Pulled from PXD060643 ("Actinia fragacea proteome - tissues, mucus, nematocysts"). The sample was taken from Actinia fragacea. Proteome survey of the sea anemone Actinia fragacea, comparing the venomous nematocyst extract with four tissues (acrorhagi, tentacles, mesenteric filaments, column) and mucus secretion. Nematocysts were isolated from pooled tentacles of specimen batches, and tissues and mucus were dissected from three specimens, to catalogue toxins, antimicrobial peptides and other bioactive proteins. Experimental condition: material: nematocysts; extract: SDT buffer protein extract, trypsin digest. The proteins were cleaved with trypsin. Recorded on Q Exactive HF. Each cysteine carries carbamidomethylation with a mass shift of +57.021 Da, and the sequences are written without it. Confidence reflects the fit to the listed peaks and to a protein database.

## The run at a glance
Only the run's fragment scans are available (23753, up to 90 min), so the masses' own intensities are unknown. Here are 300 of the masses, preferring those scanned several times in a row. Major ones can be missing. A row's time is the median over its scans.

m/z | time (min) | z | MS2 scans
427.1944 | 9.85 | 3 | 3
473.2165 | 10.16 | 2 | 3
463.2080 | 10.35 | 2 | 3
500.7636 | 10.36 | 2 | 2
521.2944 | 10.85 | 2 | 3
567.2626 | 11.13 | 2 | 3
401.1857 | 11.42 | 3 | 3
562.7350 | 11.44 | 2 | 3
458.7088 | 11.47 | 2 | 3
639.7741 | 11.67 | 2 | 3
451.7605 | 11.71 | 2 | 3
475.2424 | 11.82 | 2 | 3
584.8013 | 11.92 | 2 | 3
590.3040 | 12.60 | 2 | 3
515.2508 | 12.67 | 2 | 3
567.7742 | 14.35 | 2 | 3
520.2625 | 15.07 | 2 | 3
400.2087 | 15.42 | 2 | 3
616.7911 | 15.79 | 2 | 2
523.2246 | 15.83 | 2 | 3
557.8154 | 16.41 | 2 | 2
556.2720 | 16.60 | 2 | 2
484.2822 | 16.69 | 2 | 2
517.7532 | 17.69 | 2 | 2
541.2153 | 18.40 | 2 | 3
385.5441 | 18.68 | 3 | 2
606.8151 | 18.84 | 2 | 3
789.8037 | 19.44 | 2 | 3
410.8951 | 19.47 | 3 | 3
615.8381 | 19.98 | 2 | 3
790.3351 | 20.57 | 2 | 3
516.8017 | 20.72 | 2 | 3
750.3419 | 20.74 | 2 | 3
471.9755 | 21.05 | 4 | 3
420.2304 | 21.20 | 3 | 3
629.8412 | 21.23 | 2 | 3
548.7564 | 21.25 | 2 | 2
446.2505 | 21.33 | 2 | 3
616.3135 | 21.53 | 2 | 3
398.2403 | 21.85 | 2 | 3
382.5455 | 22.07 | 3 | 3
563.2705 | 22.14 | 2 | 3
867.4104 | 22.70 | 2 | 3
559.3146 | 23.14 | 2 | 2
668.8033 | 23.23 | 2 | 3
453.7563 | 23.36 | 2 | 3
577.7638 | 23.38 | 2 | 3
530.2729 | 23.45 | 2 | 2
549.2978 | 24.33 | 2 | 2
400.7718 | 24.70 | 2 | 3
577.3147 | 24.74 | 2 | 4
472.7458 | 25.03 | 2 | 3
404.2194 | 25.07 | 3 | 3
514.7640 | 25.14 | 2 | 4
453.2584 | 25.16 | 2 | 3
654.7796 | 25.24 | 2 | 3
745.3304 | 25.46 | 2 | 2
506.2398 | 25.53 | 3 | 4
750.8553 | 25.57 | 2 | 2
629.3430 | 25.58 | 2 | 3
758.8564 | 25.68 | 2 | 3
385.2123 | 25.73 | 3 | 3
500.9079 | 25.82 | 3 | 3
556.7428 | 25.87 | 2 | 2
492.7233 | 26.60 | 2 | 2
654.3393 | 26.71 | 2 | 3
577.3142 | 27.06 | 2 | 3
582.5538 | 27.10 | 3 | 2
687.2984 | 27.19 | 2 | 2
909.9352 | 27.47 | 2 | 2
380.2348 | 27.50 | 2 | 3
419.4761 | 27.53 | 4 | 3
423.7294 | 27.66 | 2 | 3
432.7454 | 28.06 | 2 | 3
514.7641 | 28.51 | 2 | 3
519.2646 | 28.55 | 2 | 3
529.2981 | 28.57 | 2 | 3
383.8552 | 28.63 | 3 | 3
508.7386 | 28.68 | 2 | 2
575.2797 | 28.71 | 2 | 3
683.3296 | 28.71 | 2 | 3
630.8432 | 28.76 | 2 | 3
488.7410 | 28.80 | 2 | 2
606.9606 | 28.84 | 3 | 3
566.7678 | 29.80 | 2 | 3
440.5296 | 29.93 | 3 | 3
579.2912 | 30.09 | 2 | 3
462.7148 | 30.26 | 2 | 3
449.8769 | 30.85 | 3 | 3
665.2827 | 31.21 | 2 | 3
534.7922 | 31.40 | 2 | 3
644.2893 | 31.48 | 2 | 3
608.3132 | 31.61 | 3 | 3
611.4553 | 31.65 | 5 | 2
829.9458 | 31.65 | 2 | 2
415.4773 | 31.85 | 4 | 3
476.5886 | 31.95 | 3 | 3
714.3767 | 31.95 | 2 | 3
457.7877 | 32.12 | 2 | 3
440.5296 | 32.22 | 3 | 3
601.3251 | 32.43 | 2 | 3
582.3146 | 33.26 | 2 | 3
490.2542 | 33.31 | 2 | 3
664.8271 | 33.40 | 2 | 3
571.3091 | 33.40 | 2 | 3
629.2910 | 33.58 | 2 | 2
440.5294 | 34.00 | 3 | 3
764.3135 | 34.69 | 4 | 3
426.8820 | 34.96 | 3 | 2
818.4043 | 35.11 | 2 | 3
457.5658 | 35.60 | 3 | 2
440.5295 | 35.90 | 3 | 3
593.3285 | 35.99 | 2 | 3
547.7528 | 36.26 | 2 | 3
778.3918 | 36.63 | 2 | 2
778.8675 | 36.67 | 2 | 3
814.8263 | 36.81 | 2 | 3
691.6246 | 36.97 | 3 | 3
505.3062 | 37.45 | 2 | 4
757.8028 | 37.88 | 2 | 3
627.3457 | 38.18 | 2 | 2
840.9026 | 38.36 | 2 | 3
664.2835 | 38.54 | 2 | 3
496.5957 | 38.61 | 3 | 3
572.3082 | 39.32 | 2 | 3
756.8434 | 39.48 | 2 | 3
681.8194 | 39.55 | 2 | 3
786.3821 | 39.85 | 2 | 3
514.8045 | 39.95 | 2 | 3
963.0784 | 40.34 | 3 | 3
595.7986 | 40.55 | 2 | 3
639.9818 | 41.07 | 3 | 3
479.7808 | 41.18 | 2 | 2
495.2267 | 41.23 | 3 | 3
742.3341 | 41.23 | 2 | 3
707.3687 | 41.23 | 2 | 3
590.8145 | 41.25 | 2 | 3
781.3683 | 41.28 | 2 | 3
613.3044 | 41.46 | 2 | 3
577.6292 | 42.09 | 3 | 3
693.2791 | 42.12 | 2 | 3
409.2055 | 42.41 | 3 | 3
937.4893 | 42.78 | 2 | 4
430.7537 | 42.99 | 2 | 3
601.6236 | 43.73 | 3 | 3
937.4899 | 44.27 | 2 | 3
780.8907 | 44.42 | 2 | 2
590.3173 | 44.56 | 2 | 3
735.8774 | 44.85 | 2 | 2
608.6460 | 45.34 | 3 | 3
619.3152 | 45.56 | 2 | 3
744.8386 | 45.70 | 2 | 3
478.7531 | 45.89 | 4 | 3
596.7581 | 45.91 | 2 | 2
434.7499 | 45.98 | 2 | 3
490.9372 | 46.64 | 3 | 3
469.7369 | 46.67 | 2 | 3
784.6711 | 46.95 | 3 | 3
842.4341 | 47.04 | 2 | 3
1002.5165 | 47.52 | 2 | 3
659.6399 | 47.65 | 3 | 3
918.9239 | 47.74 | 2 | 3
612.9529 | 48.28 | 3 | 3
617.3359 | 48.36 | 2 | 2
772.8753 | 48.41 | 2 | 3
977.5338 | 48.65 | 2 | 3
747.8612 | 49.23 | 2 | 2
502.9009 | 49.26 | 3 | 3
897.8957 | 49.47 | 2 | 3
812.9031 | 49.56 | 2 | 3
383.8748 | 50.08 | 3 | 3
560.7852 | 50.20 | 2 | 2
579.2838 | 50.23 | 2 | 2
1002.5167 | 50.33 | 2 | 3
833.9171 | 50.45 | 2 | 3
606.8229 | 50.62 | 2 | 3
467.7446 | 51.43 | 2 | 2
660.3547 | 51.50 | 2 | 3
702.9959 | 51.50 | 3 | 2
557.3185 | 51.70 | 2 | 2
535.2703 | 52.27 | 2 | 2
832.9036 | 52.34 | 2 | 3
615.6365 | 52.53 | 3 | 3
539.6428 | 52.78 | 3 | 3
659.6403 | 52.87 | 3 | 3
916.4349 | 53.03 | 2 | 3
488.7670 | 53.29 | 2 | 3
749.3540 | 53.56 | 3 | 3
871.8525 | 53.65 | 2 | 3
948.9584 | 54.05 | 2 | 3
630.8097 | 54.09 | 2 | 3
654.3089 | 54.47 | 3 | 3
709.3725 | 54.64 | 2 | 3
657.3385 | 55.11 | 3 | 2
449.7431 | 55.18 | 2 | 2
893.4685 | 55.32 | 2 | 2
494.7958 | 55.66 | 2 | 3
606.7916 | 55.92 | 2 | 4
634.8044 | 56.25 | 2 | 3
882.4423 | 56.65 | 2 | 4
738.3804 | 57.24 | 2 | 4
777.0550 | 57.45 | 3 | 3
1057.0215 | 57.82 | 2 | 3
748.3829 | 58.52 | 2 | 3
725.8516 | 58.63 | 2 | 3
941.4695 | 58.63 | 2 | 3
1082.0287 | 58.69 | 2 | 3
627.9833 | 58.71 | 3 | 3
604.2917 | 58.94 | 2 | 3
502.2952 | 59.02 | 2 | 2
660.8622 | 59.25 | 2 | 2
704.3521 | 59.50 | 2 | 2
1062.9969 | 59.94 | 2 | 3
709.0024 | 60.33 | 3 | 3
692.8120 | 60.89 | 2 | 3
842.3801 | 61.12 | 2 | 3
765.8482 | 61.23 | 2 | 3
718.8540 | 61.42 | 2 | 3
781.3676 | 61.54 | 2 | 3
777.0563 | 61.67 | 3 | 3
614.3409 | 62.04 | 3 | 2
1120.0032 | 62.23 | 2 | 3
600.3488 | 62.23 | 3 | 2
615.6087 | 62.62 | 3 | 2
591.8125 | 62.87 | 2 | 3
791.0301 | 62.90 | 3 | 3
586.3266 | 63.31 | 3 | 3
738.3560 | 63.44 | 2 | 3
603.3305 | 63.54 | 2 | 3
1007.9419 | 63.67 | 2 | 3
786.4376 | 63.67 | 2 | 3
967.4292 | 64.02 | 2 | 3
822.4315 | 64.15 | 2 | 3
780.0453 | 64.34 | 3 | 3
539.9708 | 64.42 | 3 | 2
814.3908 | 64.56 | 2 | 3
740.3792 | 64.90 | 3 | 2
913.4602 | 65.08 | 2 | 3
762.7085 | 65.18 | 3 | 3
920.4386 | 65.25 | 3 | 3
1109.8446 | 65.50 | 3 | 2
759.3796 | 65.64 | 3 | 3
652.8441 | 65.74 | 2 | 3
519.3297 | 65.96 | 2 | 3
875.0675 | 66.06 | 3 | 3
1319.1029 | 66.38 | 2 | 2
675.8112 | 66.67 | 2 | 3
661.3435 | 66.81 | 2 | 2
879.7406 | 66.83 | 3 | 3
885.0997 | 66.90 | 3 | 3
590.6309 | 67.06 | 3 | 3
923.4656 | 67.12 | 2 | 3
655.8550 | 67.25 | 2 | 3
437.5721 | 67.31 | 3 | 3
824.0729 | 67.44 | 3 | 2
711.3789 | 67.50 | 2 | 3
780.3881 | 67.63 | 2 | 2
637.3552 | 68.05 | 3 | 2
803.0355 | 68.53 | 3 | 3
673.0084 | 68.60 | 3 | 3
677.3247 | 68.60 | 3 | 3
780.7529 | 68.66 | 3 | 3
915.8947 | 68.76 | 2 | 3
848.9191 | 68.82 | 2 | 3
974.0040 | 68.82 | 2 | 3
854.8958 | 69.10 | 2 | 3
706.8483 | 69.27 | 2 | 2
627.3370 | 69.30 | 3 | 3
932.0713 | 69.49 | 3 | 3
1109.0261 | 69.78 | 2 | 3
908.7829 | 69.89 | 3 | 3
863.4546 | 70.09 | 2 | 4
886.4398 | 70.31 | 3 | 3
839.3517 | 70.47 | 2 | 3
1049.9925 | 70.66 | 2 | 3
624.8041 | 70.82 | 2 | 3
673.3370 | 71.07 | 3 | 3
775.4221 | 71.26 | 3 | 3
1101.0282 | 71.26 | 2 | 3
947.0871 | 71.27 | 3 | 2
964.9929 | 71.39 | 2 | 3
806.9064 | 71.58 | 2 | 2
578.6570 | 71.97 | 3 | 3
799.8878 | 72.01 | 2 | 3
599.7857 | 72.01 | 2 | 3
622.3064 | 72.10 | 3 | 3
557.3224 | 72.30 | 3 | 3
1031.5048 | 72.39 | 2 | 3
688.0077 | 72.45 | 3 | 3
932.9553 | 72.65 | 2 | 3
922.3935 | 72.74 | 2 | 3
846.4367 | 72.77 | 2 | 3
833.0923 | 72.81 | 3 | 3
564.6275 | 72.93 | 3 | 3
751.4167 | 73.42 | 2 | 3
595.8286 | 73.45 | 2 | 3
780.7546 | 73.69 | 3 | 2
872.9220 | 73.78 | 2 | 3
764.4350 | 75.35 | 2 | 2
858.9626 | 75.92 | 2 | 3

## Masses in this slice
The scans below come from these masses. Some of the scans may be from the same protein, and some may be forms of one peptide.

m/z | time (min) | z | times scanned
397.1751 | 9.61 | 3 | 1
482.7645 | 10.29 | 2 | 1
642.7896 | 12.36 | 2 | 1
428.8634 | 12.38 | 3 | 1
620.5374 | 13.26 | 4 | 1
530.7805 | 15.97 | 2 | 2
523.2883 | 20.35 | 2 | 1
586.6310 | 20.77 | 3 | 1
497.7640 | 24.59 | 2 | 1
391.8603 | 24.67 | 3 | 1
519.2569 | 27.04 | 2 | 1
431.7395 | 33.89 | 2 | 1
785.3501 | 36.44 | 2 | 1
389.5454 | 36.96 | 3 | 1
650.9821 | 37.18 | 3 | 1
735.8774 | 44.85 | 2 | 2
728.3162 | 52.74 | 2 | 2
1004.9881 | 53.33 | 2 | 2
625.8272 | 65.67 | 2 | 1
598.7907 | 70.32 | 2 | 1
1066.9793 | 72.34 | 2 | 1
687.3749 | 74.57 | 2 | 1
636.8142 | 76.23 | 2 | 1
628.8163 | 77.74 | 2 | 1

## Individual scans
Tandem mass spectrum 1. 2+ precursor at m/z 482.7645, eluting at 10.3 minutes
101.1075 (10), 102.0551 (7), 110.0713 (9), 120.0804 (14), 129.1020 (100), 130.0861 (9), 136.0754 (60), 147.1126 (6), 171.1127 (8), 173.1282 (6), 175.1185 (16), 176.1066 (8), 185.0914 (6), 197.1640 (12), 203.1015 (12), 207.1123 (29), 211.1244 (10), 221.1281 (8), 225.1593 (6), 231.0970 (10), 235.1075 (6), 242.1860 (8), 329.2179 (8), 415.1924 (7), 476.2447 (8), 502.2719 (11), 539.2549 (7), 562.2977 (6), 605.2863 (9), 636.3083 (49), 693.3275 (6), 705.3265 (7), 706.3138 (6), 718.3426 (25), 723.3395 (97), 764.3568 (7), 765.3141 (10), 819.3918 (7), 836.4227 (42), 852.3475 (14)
Peak assignments: 101.1075: a_1+, 136.0754: Imm-Y, 175.1185: y_1+, 185.0914: internal SP, 225.1593: b_2-NH3+, 242.1860: b_2+, 329.2179: b_3+, 539.2549: y_4+, 636.3083: y_5+, 705.3265: y_6-H2O+, 706.3138: y_6-NH3+, 723.3395: y_6+, 819.3918: y_7-NH3+, 836.4227: y_7+
Top hit: KLSPSYNR
How sure: very high
Could also be: -
Protein: Endoplasmic reticulum resident protein 44-like (LOC116306711, A0A6P8IZQ9, Actinia tenebrosa)

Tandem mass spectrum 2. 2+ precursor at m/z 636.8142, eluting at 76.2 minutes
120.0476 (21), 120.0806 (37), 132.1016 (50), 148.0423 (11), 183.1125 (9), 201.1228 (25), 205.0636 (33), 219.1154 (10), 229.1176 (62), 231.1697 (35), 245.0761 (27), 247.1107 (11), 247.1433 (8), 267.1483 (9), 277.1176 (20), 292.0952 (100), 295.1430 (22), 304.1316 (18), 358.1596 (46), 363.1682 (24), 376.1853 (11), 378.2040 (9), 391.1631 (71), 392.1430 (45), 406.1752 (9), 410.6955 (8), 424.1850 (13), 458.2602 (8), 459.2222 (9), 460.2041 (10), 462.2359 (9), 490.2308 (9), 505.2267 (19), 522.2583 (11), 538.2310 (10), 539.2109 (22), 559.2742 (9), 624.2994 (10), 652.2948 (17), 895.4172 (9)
Peak assignments: 120.0806: Imm-F, 132.1016: y_1+, 201.1228: a_2+, 229.1176: b_2+, 231.1697: y_2+, 292.0952: internal SGM[Oxidation], 304.1316: internal GM[Oxidation]V, 358.1596: b_3+, 378.2040: y_3+, 391.1631: internal VSGM[Oxidation], 392.1430: internal DEF, 406.1752: internal EFF-H2O, 424.1850: internal EFF, 458.2602: y_5-CH4SO+, 505.2267: b_4+, 522.2583: y_5+, 539.2109: internal DEFF, 624.2994: a_5+, 652.2948: b_5+, 895.4172: b_8+
Top hit: LDEFFVSGM[Oxidation]VI
How sure: very high
Could also be: -
Protein: Calpain-B-like isoform X1 (LOC116292719, A0A6P8HTG6, Actinia tenebrosa)

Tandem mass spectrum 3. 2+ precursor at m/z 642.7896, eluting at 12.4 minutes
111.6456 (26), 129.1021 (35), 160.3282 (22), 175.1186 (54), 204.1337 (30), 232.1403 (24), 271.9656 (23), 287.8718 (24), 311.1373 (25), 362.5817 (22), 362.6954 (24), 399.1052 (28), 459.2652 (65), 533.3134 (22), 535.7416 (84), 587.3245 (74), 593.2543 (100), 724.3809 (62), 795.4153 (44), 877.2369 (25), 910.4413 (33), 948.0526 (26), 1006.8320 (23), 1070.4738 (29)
Peak assignments: 175.1186: y_1+, 232.1403: y_2+, 362.6954: y_6++, 459.2652: y_4+, 535.7416: y_9++, 587.3245: y_5+, 593.2543: y_10++, 724.3809: y_6+, 795.4153: y_7+, 910.4413: y_8+, 1070.4738: y_9+
Top hit: VDCDAHQNIGR
How sure: very high
Could also be: -
Protein: Endoplasmic reticulum resident protein 44-like (LOC116306711, A0A6P8IZQ9, Actinia tenebrosa)

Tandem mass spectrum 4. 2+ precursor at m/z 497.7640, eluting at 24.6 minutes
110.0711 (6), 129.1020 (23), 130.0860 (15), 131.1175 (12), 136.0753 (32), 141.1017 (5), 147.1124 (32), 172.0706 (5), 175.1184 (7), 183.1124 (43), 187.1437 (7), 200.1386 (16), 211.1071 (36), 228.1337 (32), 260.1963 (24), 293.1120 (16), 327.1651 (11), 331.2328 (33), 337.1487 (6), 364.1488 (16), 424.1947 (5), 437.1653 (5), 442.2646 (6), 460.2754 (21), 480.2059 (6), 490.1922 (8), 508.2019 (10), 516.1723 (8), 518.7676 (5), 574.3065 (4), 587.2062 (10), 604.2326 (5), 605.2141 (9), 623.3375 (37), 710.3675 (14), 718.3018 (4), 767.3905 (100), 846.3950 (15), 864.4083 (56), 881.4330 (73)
Peak assignments: 129.1020: y_1-H2O+, 130.0860: y_1-NH3+, 136.0753: Imm-Y, 147.1124: y_1+, 172.0706: internal NG, 200.1386: a_2+, 211.1071: b_2-NH3+, 228.1337: b_2+, 260.1963: y_2+, 293.1120: internal YE, 331.2328: y_3+, 364.1488: internal YEA, 437.1653: internal GSYE, 442.2646: y_4-H2O+, 460.2754: y_4+, 623.3375: y_5+, 710.3675: y_6+, 718.3018: b_7-NH3+, 767.3905: y_7+, 864.4083: y_8-NH3+, 881.4330: y_8+
Top hit: LNGSYEALK
How sure: very high
Could also be: -
Protein: Calpain-B-like isoform X1 (LOC116292719, A0A6P8HTG6, Actinia tenebrosa)

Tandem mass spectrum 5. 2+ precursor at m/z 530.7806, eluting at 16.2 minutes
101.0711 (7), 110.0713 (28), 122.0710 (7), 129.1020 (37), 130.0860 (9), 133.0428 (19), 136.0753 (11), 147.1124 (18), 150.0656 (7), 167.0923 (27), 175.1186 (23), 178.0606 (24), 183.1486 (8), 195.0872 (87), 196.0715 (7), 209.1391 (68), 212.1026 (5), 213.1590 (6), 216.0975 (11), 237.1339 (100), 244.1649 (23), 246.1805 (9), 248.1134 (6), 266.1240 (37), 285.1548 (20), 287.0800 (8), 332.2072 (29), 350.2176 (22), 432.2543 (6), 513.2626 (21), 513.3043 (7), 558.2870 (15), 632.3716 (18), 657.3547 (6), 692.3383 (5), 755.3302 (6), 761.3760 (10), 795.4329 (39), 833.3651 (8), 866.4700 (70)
Peak assignments: 110.0713: Imm-H, 136.0753: Imm-Y, 167.0923: a_2+, 175.1186: y_1+, 195.0872: b_2+, 248.1134: b_3-H2O+, 266.1240: b_3+, 432.2543: y_4+, 632.3716: y_6+, 795.4329: y_7+, 866.4700: y_8+
Top hit: GHAYTVTGVR
How sure: very high
Could also be: -
Protein: Calpain-B-like isoform X1 (LOC116292719, A0A6P8HTG6, Actinia tenebrosa)

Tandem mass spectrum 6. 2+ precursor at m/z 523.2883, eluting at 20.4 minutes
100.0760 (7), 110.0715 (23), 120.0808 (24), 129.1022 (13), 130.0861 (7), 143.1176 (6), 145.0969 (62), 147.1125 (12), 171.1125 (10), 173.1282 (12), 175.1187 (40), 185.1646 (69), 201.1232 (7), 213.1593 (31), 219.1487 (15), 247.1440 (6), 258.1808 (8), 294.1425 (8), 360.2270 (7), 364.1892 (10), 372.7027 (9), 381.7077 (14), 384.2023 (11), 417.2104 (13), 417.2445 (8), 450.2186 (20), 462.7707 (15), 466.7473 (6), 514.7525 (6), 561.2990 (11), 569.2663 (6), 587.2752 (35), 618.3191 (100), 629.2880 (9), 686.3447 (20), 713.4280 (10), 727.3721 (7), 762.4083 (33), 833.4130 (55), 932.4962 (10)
Peak assignments: 110.0715: Imm-H, 120.0808: Imm-F, 129.1022: y_1-H2O+, 130.0861: y_1-NH3+, 147.1125: y_1+, 185.1646: a_2+, 213.1593: b_2+, 219.1487: internal VF-CO, 247.1440: internal VF, 294.1425: y_5++, 360.2270: b_3+, 384.2023: internal FVH, 417.2104: y_7++, 450.2186: y_4+, 466.7473: y_8++, 569.2663: y_5-H2O+, 587.2752: y_5+, 686.3447: y_6+, 833.4130: y_7+
Top hit: LVFVHSSEK
How sure: very high
Could also be: -
Protein: Calpain-B-like isoform X1 (LOC116292719, A0A6P8HTG6, Actinia tenebrosa)

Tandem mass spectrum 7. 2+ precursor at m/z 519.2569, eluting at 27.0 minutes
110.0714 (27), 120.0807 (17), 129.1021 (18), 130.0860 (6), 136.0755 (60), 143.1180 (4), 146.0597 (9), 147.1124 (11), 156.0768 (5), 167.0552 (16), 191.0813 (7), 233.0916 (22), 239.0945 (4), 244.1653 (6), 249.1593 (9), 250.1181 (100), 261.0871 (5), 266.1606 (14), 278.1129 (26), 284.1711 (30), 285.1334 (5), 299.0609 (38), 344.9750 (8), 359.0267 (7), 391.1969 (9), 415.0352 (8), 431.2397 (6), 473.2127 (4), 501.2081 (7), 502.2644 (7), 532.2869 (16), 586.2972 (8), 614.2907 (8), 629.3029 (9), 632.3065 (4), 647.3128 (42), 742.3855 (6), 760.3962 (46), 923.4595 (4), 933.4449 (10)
Peak assignments: 110.0714: Imm-H, 120.0807: Imm-F, 129.1021: y_1-H2O+, 130.0860: y_1-NH3+, 136.0755: Imm-Y, 147.1124: y_1+, 250.1181: a_2+, 261.0871: b_2-NH3+, 266.1606: y_2-H2O+, 278.1129: b_2+, 284.1711: y_2+, 285.1334: internal FH, 391.1969: b_3+, 431.2397: y_3+, 501.2081: internal DTFH, 532.2869: y_4+, 629.3029: y_5-H2O+, 647.3128: y_5+, 742.3855: y_6-H2O+, 760.3962: y_6+, 923.4595: y_7+
Top hit: NYIDTFHK
How sure: very high
Could also be: -
Protein: Calpain-B-like isoform X1 (LOC116292719, A0A6P8HTG6, Actinia tenebrosa)

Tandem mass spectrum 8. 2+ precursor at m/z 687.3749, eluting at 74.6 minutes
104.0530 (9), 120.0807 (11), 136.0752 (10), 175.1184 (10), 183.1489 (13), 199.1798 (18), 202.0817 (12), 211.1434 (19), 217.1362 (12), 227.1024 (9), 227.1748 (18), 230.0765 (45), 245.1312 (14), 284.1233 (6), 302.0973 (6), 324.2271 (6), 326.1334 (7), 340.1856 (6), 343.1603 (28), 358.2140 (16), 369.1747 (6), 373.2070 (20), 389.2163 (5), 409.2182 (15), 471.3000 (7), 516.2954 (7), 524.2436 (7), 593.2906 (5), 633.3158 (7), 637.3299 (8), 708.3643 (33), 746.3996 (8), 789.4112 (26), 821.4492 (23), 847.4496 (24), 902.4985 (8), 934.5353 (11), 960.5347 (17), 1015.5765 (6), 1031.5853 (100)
Peak assignments: 120.0807: Imm-F, 175.1184: y_1+, 183.1489: internal LP-CO, 202.0817: a_2+, 211.1434: internal LP, 230.0765: b_2+, 324.2271: internal LPL, 326.1334: b_3-NH3+, 343.1603: b_3+, 409.2182: y_3+, 516.2954: y_9++, 524.2436: y_4+, 637.3299: y_5+, 708.3643: y_6+, 821.4492: y_7+, 934.5353: y_8+, 1031.5853: y_9+
Top hit: NDLPLIAIDSFR
How sure: very high
Could also be: -
Protein: Endoplasmic reticulum resident protein 44-like (LOC116306711, A0A6P8IZQ9, Actinia tenebrosa)
Likely interfering peptide: LLMLLPVGYPEK [z=2] - 227.1748: b_2+, 358.2140: b_3+, 373.2070: y_3+, 471.3000: b_4+, 593.2906: y_5+, 789.4112: y_7+, 902.4985: y_8+, 1015.5765: y_9+

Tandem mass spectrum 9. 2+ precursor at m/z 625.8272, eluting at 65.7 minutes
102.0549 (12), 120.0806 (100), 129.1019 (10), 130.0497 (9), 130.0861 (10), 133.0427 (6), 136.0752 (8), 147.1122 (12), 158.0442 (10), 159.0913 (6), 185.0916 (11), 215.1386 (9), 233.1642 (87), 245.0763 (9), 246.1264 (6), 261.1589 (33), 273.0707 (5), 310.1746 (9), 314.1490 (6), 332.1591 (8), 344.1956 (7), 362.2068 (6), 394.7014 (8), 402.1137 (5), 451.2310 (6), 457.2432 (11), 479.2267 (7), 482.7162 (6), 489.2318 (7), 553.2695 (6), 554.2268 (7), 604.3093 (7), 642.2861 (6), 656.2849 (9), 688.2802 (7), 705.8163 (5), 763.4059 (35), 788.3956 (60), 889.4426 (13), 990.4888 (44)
Peak assignments: 120.0806: Imm-F, 129.1019: y_1-H2O+, 130.0861: y_1-NH3+, 136.0752: Imm-Y, 147.1122: y_1+, 185.0916: internal PS, 215.1386: internal LT, 233.1642: a_2+, 261.1589: b_2+, 310.1746: y_2+, 314.1490: internal PSF-H2O, 332.1591: internal PSF, 344.1956: b_3-H2O+, 362.2068: b_3+, 394.7014: y_6++, 457.2432: y_3+, 479.2267: internal PSFF, 604.3093: y_4+, 642.2861: internal PSFFY, 788.3956: y_6+, 889.4426: y_7+, 990.4888: y_8+
Top hit: FLTTPSFFYK
How sure: very high
Could also be: -
Protein: Derlin (LOC116293092, A0A6P8HMZ1, Actinia tenebrosa)

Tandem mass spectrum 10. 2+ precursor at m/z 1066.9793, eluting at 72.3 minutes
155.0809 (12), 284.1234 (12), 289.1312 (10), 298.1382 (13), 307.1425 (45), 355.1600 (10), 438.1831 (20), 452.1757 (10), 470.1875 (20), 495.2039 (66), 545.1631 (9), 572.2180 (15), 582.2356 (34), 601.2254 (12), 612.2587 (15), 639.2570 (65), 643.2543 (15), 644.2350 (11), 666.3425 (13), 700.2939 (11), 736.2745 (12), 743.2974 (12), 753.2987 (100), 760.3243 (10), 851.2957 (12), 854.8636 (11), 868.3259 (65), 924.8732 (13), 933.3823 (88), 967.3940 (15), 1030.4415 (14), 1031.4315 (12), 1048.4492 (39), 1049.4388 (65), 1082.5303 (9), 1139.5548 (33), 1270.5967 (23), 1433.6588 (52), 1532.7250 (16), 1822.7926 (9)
Peak assignments: 155.0809: b_2+, 284.1234: b_3+, 298.1382: internal PEA, 355.1600: b_4+, 452.1757: b_5-H2O+, 470.1875: b_5+, 601.2254: b_6+, 666.3425: y_5+, 700.2939: b_7+, 1082.5303: y_9+, 1139.5548: y_10+, 1270.5967: y_11+, 1433.6588: y_12+, 1532.7250: y_13+
Top hit: GPEADMVYMGSLTDYENLK
How sure: very high
Could also be: -
Protein: Endoplasmic reticulum resident protein 44-like (LOC116306711, A0A6P8IZQ9, Actinia tenebrosa)

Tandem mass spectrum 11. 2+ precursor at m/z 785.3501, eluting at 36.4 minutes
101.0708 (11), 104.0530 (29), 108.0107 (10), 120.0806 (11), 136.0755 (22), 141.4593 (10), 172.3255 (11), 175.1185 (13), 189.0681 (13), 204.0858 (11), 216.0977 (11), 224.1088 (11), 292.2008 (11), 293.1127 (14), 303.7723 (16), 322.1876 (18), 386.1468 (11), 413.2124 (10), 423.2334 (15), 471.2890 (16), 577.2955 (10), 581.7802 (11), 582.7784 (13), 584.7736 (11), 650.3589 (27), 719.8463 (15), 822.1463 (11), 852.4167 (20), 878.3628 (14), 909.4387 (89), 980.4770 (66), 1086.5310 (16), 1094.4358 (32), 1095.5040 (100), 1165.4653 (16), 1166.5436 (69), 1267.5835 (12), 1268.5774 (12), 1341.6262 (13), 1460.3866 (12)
Peak assignments: 104.0530: Imm-M, 120.0806: Imm-F, 175.1185: y_1+, 189.0681: b_2+, 216.0977: internal NT, 322.1876: y_2+, 386.1468: b_4-H2O+, 423.2334: y_3+, 650.3589: y_5+, 852.4167: y_7+, 909.4387: y_8+, 980.4770: y_9+, 1095.5040: y_10+, 1166.5436: y_11+, 1267.5835: y_12+, 1268.5774: y_12+ 13C
Top hit: MGNTADAGSDNITFR
How sure: very high
Could also be: -
Protein: Inactive C-alpha-formylglycine-generating enzyme 2-like (LOC116291401, A0A6P8HF97, Actinia tenebrosa)

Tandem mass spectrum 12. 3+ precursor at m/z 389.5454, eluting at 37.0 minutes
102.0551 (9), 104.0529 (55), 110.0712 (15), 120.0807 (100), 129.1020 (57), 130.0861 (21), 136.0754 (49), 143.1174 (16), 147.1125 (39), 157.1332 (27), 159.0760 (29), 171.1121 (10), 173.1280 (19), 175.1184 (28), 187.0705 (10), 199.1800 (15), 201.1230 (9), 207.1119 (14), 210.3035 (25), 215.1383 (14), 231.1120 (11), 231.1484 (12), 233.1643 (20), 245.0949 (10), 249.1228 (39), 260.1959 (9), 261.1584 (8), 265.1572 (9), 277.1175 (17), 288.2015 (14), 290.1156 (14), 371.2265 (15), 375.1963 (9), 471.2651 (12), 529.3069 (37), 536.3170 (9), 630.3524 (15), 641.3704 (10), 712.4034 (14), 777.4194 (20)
Peak assignments: 102.0551: Imm-E, 120.0807: Imm-F, 129.1020: y_1-H2O+, 130.0861: y_1-NH3+, 147.1125: y_1+, 233.1643: a_2+, 261.1584: b_2+, 265.1572: y_4++, 529.3069: y_4+, 630.3524: y_5+, 777.4194: y_6+
Top hit: LFEFTPERK
How sure: high
Could also be: -
Protein: Calcium-transporting ATPase (LOC116299017, A0A6P8IDH5, Actinia tenebrosa)

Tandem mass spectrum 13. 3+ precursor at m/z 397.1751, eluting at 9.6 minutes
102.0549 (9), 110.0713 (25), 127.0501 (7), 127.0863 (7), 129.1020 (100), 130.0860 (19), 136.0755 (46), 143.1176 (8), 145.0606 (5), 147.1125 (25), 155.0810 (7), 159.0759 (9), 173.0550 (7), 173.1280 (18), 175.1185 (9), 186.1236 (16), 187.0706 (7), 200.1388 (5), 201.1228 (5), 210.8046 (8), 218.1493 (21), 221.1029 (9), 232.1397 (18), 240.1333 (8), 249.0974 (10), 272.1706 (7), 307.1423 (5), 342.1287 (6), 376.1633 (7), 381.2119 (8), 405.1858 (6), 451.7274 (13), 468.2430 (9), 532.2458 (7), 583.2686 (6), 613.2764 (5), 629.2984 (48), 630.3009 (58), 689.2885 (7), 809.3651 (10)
Peak assignments: 102.0549: Imm-E, 110.0713: Imm-H, 129.1020: y_1-H2O+, 130.0860: y_1-NH3+, 136.0755: Imm-Y, 147.1125: y_1+, 200.1388: y_2-H2O+, 201.1228: y_2-NH3+, 218.1493: y_2+, 342.1287: internal PED, 381.2119: y_3+, 405.1858: y_7++, 468.2430: y_4+, 583.2686: y_5+, 809.3651: y_7+
Top hit: DQHPEDSYAK
How sure: very high
Could also be: -
Protein: Calcium-transporting ATPase (LOC116299017, A0A6P8IDH5, Actinia tenebrosa)

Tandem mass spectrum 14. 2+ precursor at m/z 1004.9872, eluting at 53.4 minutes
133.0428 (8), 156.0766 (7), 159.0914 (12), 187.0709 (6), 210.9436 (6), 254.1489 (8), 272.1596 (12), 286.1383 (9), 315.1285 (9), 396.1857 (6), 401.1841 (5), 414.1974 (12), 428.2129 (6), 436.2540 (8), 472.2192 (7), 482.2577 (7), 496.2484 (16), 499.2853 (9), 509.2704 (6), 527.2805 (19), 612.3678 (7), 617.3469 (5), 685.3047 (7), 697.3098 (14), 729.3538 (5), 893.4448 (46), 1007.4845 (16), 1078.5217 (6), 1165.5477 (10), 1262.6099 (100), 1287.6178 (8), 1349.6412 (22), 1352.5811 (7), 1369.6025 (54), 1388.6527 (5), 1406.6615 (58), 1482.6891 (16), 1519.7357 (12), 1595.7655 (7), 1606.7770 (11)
Peak assignments: 133.0428: Imm-C(cam), 286.1383: internal GEV, 315.1285: b_4+, 396.1857: b_5-H2O+, 414.1974: b_5+, 499.2853: a_6+, 509.2704: b_6-H2O+, 527.2805: b_6+, 685.3047: y_12++, 697.3098: y_6+, 1352.5811: y_12-NH3+, 1369.6025: y_12+, 1482.6891: y_13+, 1595.7655: y_14+
Top hit: GAGEVILPNCTSIYTNDGK
How sure: high
Could also be: -
Protein: Calcium-transporting ATPase (LOC116299017, A0A6P8IDH5, Actinia tenebrosa)

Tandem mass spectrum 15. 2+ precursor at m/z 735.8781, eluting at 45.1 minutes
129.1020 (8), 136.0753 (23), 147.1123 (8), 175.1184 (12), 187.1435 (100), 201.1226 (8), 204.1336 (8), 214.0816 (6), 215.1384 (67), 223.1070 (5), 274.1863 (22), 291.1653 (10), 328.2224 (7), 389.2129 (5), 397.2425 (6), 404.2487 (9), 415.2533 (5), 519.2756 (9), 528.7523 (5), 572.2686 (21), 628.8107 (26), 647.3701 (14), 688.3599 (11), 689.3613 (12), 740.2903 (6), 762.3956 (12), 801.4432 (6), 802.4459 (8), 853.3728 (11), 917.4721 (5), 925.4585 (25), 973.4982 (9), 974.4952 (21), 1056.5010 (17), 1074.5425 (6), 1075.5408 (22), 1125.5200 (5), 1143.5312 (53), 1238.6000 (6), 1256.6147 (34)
Peak assignments: -
Top hit: none found

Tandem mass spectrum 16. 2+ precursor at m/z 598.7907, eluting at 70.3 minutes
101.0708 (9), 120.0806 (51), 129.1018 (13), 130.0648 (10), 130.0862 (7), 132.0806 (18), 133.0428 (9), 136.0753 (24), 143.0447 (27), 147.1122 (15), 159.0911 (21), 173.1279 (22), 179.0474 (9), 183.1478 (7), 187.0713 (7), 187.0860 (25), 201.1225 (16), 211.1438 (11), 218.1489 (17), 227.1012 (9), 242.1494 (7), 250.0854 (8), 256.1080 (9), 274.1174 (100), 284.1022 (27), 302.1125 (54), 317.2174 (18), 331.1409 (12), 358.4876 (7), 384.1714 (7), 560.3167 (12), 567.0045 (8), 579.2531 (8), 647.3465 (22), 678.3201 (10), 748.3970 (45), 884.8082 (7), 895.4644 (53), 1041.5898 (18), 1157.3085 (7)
Peak assignments: 120.0806: Imm-F, 129.1018: y_1-H2O+, 130.0862: y_1-NH3+, 147.1122: y_1+, 159.0911: Imm-W, 201.1225: y_2-NH3+, 218.1489: y_2+, 274.1174: a_2+, 284.1022: b_2-H2O+, 302.1125: b_2+, 317.2174: y_3+, 331.1409: internal SGW, 560.3167: y_5+, 647.3465: y_6+, 748.3970: y_7+, 895.4644: y_8+
Top hit: DWFTSGWVAK
How sure: very high
Could also be: -
Protein: CD151 antigen-like (LOC116307219, A0A6P8J841, Actinia tenebrosa)

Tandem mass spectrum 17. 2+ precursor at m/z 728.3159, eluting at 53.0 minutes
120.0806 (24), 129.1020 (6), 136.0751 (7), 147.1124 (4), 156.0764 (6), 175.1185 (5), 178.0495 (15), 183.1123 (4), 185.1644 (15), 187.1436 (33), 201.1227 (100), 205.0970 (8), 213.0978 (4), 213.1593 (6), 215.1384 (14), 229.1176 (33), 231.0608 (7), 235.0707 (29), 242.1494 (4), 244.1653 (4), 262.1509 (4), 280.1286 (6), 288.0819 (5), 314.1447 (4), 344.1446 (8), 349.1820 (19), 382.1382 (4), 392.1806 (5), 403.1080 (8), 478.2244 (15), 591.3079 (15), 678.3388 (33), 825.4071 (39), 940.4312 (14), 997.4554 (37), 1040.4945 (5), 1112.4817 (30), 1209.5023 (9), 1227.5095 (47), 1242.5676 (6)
Peak assignments: 120.0806: Imm-F, 175.1185: y_1+, 201.1227: a_2+, 229.1176: b_2+, 231.0608: internal DD, 262.1509: y_2+, 288.0819: internal DDG, 344.1446: b_3+, 349.1820: y_3+, 403.1080: internal DDGD, 478.2244: y_4+, 591.3079: y_5+, 678.3388: y_6+, 825.4071: y_7+, 940.4312: y_8+, 997.4554: y_9+, 1112.4817: y_10+, 1209.5023: y_11-H2O+, 1227.5095: y_11+
Top hit: DLDDGDFSLESSR
How sure: very high
Could also be: -
Protein: Calpain-B-like isoform X1 (LOC116292719, A0A6P8HTG6, Actinia tenebrosa)

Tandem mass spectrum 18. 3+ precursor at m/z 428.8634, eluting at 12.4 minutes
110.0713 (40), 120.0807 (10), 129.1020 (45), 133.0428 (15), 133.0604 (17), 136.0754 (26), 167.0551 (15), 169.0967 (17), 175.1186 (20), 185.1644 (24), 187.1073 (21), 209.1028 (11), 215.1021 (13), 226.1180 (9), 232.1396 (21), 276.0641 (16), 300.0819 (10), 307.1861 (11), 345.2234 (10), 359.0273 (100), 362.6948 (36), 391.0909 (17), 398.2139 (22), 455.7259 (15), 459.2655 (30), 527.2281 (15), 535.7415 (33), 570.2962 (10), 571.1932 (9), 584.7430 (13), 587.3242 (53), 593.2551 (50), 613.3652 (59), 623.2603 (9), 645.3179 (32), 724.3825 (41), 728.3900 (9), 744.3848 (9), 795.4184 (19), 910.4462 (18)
Same neutral mass as scan 3, in a different charge state and at about the same time. The peaks in common include that scan's y_4+, y_5+, y_6+, y_6++, y_7+, y_8+, y_9++ and y_10++.
Peak assignments: 110.0713: Imm-H, 133.0428: Imm-C(cam), 175.1186: y_1+, 187.1073: a_2+, 209.1028: internal AH, 215.1021: b_2+, 232.1396: y_2+, 276.0641: internal DC, 345.2234: y_3+, 362.6948: y_6++, 391.0909: internal DCD, 398.2139: y_7++, 455.7259: y_8++, 459.2655: y_4+, 527.2281: b_9++, 535.7415: y_9++, 570.2962: y_5-NH3+, 584.7430: y_10-NH3++, 587.3242: y_5+, 593.2551: y_10++, 724.3825: y_6+, 795.4184: y_7+, 910.4462: y_8+
Top hit: VDCDAHQNIGR
How sure: very high
Could also be: -
Protein: Endoplasmic reticulum resident protein 44-like (LOC116306711, A0A6P8IZQ9, Actinia tenebrosa)

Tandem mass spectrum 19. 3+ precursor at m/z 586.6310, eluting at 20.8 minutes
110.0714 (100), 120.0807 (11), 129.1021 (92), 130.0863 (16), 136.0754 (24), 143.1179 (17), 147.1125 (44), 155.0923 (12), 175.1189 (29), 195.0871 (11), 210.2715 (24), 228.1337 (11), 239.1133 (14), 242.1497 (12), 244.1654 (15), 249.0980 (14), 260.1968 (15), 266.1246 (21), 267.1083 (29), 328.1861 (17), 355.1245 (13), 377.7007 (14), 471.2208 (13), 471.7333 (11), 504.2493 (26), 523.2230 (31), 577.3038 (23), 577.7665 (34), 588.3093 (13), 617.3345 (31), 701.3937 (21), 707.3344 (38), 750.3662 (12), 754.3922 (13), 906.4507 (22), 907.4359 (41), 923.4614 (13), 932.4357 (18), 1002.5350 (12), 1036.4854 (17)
Peak assignments: 110.0714: Imm-H, 129.1021: y_1-H2O+, 130.0863: y_1-NH3+, 136.0754: Imm-Y, 147.1125: y_1+, 195.0871: b_2+, 266.1246: b_3+, 523.2230: b_6+, 707.3344: y_6+, 923.4614: b_10+
Top hit: HGAGAEISTVKPDNYAK
How sure: high
Could also be: -
Protein: 1-phosphatidylinositol-5-phosphate 4-kinase (LOC116290028, A0A6P8HJT6, Actinia tenebrosa)

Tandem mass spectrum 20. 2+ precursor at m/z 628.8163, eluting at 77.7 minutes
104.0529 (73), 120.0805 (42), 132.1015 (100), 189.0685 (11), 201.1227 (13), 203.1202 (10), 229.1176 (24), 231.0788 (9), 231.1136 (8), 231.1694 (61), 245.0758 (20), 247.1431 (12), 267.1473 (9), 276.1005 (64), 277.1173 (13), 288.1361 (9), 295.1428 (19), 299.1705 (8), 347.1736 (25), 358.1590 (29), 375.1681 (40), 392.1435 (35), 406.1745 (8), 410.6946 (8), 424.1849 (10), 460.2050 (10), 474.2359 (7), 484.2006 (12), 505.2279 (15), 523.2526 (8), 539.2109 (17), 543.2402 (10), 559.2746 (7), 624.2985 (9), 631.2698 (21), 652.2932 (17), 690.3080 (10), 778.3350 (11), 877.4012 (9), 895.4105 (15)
Relative to scan 2, the neutral mass is about 16.00 Da lighter. Recurring here: that scan's b_2+, b_3+, b_4+, b_5+, b_8+, y_1+ and y_2+.
Peak assignments: 104.0529: Imm-M, 120.0805: Imm-F, 132.1015: y_1+, 189.0685: internal GM, 201.1227: a_2+, 203.1202: internal MV-CO, 229.1176: b_2+, 231.1136: internal MV, 231.1694: y_2+, 245.0758: internal DE, 247.1431: internal FV, 267.1473: internal FF-CO, 276.1005: internal SGM, 277.1173: internal EF, 288.1361: internal GMV, 295.1428: internal FF, 358.1590: b_3+, 375.1681: internal VSGM, 392.1435: internal DEF, 406.1745: internal EFF-H2O, 424.1849: internal EFF, 505.2279: b_4+, 523.2526: internal EFFV, 539.2109: internal DEFF, 624.2985: a_5+, 652.2932: b_5+, 877.4012: b_8-H2O+, 895.4105: b_8+
Top hit: LDEFFVSGMVI
How sure: very high
Could also be: -
Protein: Calpain-B-like isoform X1 (LOC116292719, A0A6P8HTG6, Actinia tenebrosa)

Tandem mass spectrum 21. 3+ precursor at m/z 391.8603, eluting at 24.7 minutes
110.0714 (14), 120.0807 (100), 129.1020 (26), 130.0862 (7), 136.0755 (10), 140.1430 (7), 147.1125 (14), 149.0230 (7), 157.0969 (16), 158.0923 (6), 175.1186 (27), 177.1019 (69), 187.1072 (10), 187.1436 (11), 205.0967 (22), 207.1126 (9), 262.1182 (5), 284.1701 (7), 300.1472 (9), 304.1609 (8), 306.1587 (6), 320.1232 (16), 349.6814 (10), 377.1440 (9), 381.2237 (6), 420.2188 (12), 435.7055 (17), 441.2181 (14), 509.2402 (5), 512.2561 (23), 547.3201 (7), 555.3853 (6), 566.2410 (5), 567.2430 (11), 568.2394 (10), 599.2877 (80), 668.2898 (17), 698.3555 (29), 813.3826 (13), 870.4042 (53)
Peak assignments: 110.0714: Imm-H, 120.0807: Imm-F, 129.1020: a_2+, 157.0969: b_2+, 158.0923: y_1-NH3+, 175.1186: y_1+, 177.1019: internal GF-CO, 187.1072: internal VS, 205.0967: internal GF, 262.1182: internal GFG, 300.1472: y_5++, 304.1609: b_3+, 320.1232: internal FGD, 349.6814: y_6++, 377.1440: internal GFGD, 435.7055: b_9++, 441.2181: y_3+, 509.2402: y_9++, 512.2561: y_4+, 599.2877: y_5+, 698.3555: y_6+, 813.3826: y_7+, 870.4042: b_9+
Top hit: VGFGDVSAHER
How sure: very high
Could also be: -
Protein: Endoplasmic reticulum resident protein 44-like (LOC116306711, A0A6P8IZQ9, Actinia tenebrosa)

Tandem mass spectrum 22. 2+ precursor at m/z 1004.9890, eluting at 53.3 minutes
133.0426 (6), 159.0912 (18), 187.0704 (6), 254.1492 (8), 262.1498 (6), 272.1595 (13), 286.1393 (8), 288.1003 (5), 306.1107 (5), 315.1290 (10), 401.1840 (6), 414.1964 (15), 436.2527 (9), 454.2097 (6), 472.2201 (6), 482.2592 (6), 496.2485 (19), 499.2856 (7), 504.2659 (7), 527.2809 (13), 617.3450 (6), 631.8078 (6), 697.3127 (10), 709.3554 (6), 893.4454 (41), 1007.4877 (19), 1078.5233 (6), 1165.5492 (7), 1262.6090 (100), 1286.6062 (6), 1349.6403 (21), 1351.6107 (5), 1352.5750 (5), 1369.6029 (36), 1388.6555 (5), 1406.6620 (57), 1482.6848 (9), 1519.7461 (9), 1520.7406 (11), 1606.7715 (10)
The same precursor as scan 14 and at about the same time. The peaks in common include scan 14's b_4+, b_5+, b_6+, y_6+, y_12+ and y_13+.
Peak assignments: 133.0426: Imm-C(cam), 315.1290: b_4+, 414.1964: b_5+, 499.2856: a_6+, 527.2809: b_6+, 697.3127: y_6+, 1352.5750: y_12-NH3+, 1369.6029: y_12+, 1482.6848: y_13+
Top hit: GAGEVILPNCTSIYTNDGK
How sure: high
Could also be: -
Protein: Calcium-transporting ATPase (LOC116299017, A0A6P8IDH5, Actinia tenebrosa)

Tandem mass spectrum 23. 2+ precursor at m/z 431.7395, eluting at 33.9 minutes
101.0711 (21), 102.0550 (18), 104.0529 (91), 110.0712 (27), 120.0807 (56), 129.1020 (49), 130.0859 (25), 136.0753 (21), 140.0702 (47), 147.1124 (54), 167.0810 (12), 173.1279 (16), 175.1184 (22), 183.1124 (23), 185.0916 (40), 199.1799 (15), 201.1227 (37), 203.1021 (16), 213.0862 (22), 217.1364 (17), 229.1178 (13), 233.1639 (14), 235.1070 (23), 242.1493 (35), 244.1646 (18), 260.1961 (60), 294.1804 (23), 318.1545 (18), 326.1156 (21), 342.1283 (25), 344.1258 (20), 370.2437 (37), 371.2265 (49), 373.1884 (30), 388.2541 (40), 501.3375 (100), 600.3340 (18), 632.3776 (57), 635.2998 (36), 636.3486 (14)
Peak assignments: 101.0711: Imm-Q, 102.0550: a_1+, 104.0529: Imm-M, 129.1020: y_1-H2O+, 130.0859: y_1-NH3+, 147.1124: y_1+, 203.1021: a_2+, 213.0862: b_2-H2O+, 242.1493: internal LQ, 260.1961: y_2+, 344.1258: b_3-H2O+, 370.2437: y_3-H2O+, 371.2265: y_3-NH3+, 373.1884: internal MLQ, 388.2541: y_3+, 501.3375: y_4+, 632.3776: y_5+
Top hit: ETMLQLK
How sure: very high
Could also be: -
Protein: Calpain-B-like isoform X1 (LOC116292719, A0A6P8HTG6, Actinia tenebrosa)

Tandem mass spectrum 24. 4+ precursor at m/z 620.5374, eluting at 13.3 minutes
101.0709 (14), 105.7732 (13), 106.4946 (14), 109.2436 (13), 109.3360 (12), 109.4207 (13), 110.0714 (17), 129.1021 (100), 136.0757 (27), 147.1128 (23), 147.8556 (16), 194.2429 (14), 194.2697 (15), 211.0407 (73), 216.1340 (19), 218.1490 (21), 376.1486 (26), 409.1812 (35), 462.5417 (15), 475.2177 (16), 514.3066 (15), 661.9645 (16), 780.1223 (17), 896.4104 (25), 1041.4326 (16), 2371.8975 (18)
Peak assignments: -
Top hit: none found

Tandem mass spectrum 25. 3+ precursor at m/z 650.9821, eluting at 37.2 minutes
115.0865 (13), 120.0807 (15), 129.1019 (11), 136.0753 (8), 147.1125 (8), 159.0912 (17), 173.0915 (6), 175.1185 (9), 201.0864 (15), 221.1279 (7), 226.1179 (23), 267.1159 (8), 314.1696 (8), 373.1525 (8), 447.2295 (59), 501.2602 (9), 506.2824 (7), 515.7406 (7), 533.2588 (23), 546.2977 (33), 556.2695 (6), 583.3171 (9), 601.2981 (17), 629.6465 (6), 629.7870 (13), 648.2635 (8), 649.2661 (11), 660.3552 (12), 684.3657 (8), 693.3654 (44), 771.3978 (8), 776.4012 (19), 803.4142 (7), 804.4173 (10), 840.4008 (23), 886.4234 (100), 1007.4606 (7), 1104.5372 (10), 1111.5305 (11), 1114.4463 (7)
Peak assignments: 120.0807: Imm-F, 175.1185: y_1+, 226.1179: internal PQ, 373.1525: internal PQM[Oxidation], 447.2295: y_5+, 501.2602: y_10-CH4SO++, 533.2588: y_10++, 546.2977: y_6+, 556.2695: b_10++, 629.6465: precursor-CH4SO+++, 629.7870: b_11++, 684.3657: b_6+, 693.3654: y_7+, 771.3978: b_7+, 776.4012: y_8-CH4SO+, 840.4008: y_8+, 886.4234: b_8+, 1111.5305: b_10+
Top hit: RPSE[Methyl]LSSDPQM[Oxidation]FVGGASR
How sure: very low
Could also be: R[Methyl]PSELSSDPQM[Oxidation]FVGGASR [very low]
Protein: Calpain-B-like isoform X1 (LOC116292719, A0A6P8HTG6, Actinia tenebrosa), if the peptide is right

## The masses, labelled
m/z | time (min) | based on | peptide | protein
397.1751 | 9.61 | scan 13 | DQHPEDSYAK | Calcium-transporting ATPase (A0A6P8IDH5)
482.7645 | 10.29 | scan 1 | KLSPSYNR | Endoplasmic reticulum resident protein 44-like (A0A6P8IZQ9)
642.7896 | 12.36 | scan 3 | VDCDAHQNIGR | Endoplasmic reticulum resident protein 44-like (A0A6P8IZQ9)
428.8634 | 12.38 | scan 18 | VDCDAHQNIGR | Endoplasmic reticulum resident protein 44-like (A0A6P8IZQ9)
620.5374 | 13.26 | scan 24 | unlabelled | -
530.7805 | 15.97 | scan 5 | GHAYTVTGVR | Calpain-B-like isoform X1 (A0A6P8HTG6)
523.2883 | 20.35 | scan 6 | LVFVHSSEK | Calpain-B-like isoform X1 (A0A6P8HTG6)
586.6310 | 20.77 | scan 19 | HGAGAEISTVKPDNYAK | 1-phosphatidylinositol-5-phosphate 4-kinase (A0A6P8HJT6)
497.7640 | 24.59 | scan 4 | LNGSYEALK | Calpain-B-like isoform X1 (A0A6P8HTG6)
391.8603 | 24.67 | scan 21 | VGFGDVSAHER | Endoplasmic reticulum resident protein 44-like (A0A6P8IZQ9)
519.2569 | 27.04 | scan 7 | NYIDTFHK | Calpain-B-like isoform X1 (A0A6P8HTG6)
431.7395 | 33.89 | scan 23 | ETMLQLK | Calpain-B-like isoform X1 (A0A6P8HTG6)
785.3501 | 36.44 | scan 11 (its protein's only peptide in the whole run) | MGNTADAGSDNITFR | Inactive C-alpha-formylglycine-generating enzyme 2-like (A0A6P8HF97) (rests on one peptide)
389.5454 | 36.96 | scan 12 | LFEFTPERK | Calcium-transporting ATPase (A0A6P8IDH5)
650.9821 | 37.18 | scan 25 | RPSE[Methyl]LSSDPQM[Oxidation]FVGGASR (only a guess) | Calpain-B-like isoform X1 (A0A6P8HTG6), if the peptide is right
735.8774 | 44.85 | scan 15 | unlabelled | -
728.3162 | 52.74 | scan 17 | DLDDGDFSLESSR | Calpain-B-like isoform X1 (A0A6P8HTG6)
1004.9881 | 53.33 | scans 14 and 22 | GAGEVILPNCTSIYTNDGK | Calcium-transporting ATPase (A0A6P8IDH5)
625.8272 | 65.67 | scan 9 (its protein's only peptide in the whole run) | FLTTPSFFYK | Derlin (A0A6P8HMZ1) (rests on one peptide)
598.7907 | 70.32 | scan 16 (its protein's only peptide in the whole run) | DWFTSGWVAK | CD151 antigen-like (A0A6P8J841) (rests on one peptide)
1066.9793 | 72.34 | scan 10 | GPEADMVYMGSLTDYENLK | Endoplasmic reticulum resident protein 44-like (A0A6P8IZQ9)
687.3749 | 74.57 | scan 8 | NDLPLIAIDSFR | Endoplasmic reticulum resident protein 44-like (A0A6P8IZQ9)
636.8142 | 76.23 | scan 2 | LDEFFVSGM[Oxidation]VI | Calpain-B-like isoform X1 (A0A6P8HTG6)
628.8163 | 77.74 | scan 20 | LDEFFVSGMVI | Calpain-B-like isoform X1 (A0A6P8HTG6)

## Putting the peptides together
- Scans 1, 3, 8, 10, 18 and 21: 5 peptides of Endoplasmic reticulum resident protein 44-like (LOC116306711, A0A6P8IZQ9, Actinia tenebrosa). These scans cover residues 84-94, 186-196, 210-228, 310-321 and 415-422 of its 430 residues.
- Scans 2, 4, 5, 6, 7, 17, 20 and 23: 7 peptides of Calpain-B-like isoform X1 (LOC116292719, A0A6P8HTG6, Actinia tenebrosa). These scans cover residues 134-142, 157-165, 229-238, 350-357, 538-550, 571-577 and 661-671 of its 671 residues. Scan 25 may belong here too.
- Scans 12, 13, 14 and 22: 3 peptides of Calcium-transporting ATPase (LOC116299017, A0A6P8IDH5, Actinia tenebrosa). These scans cover residues 504-522 and 541-559 of its 1083 residues.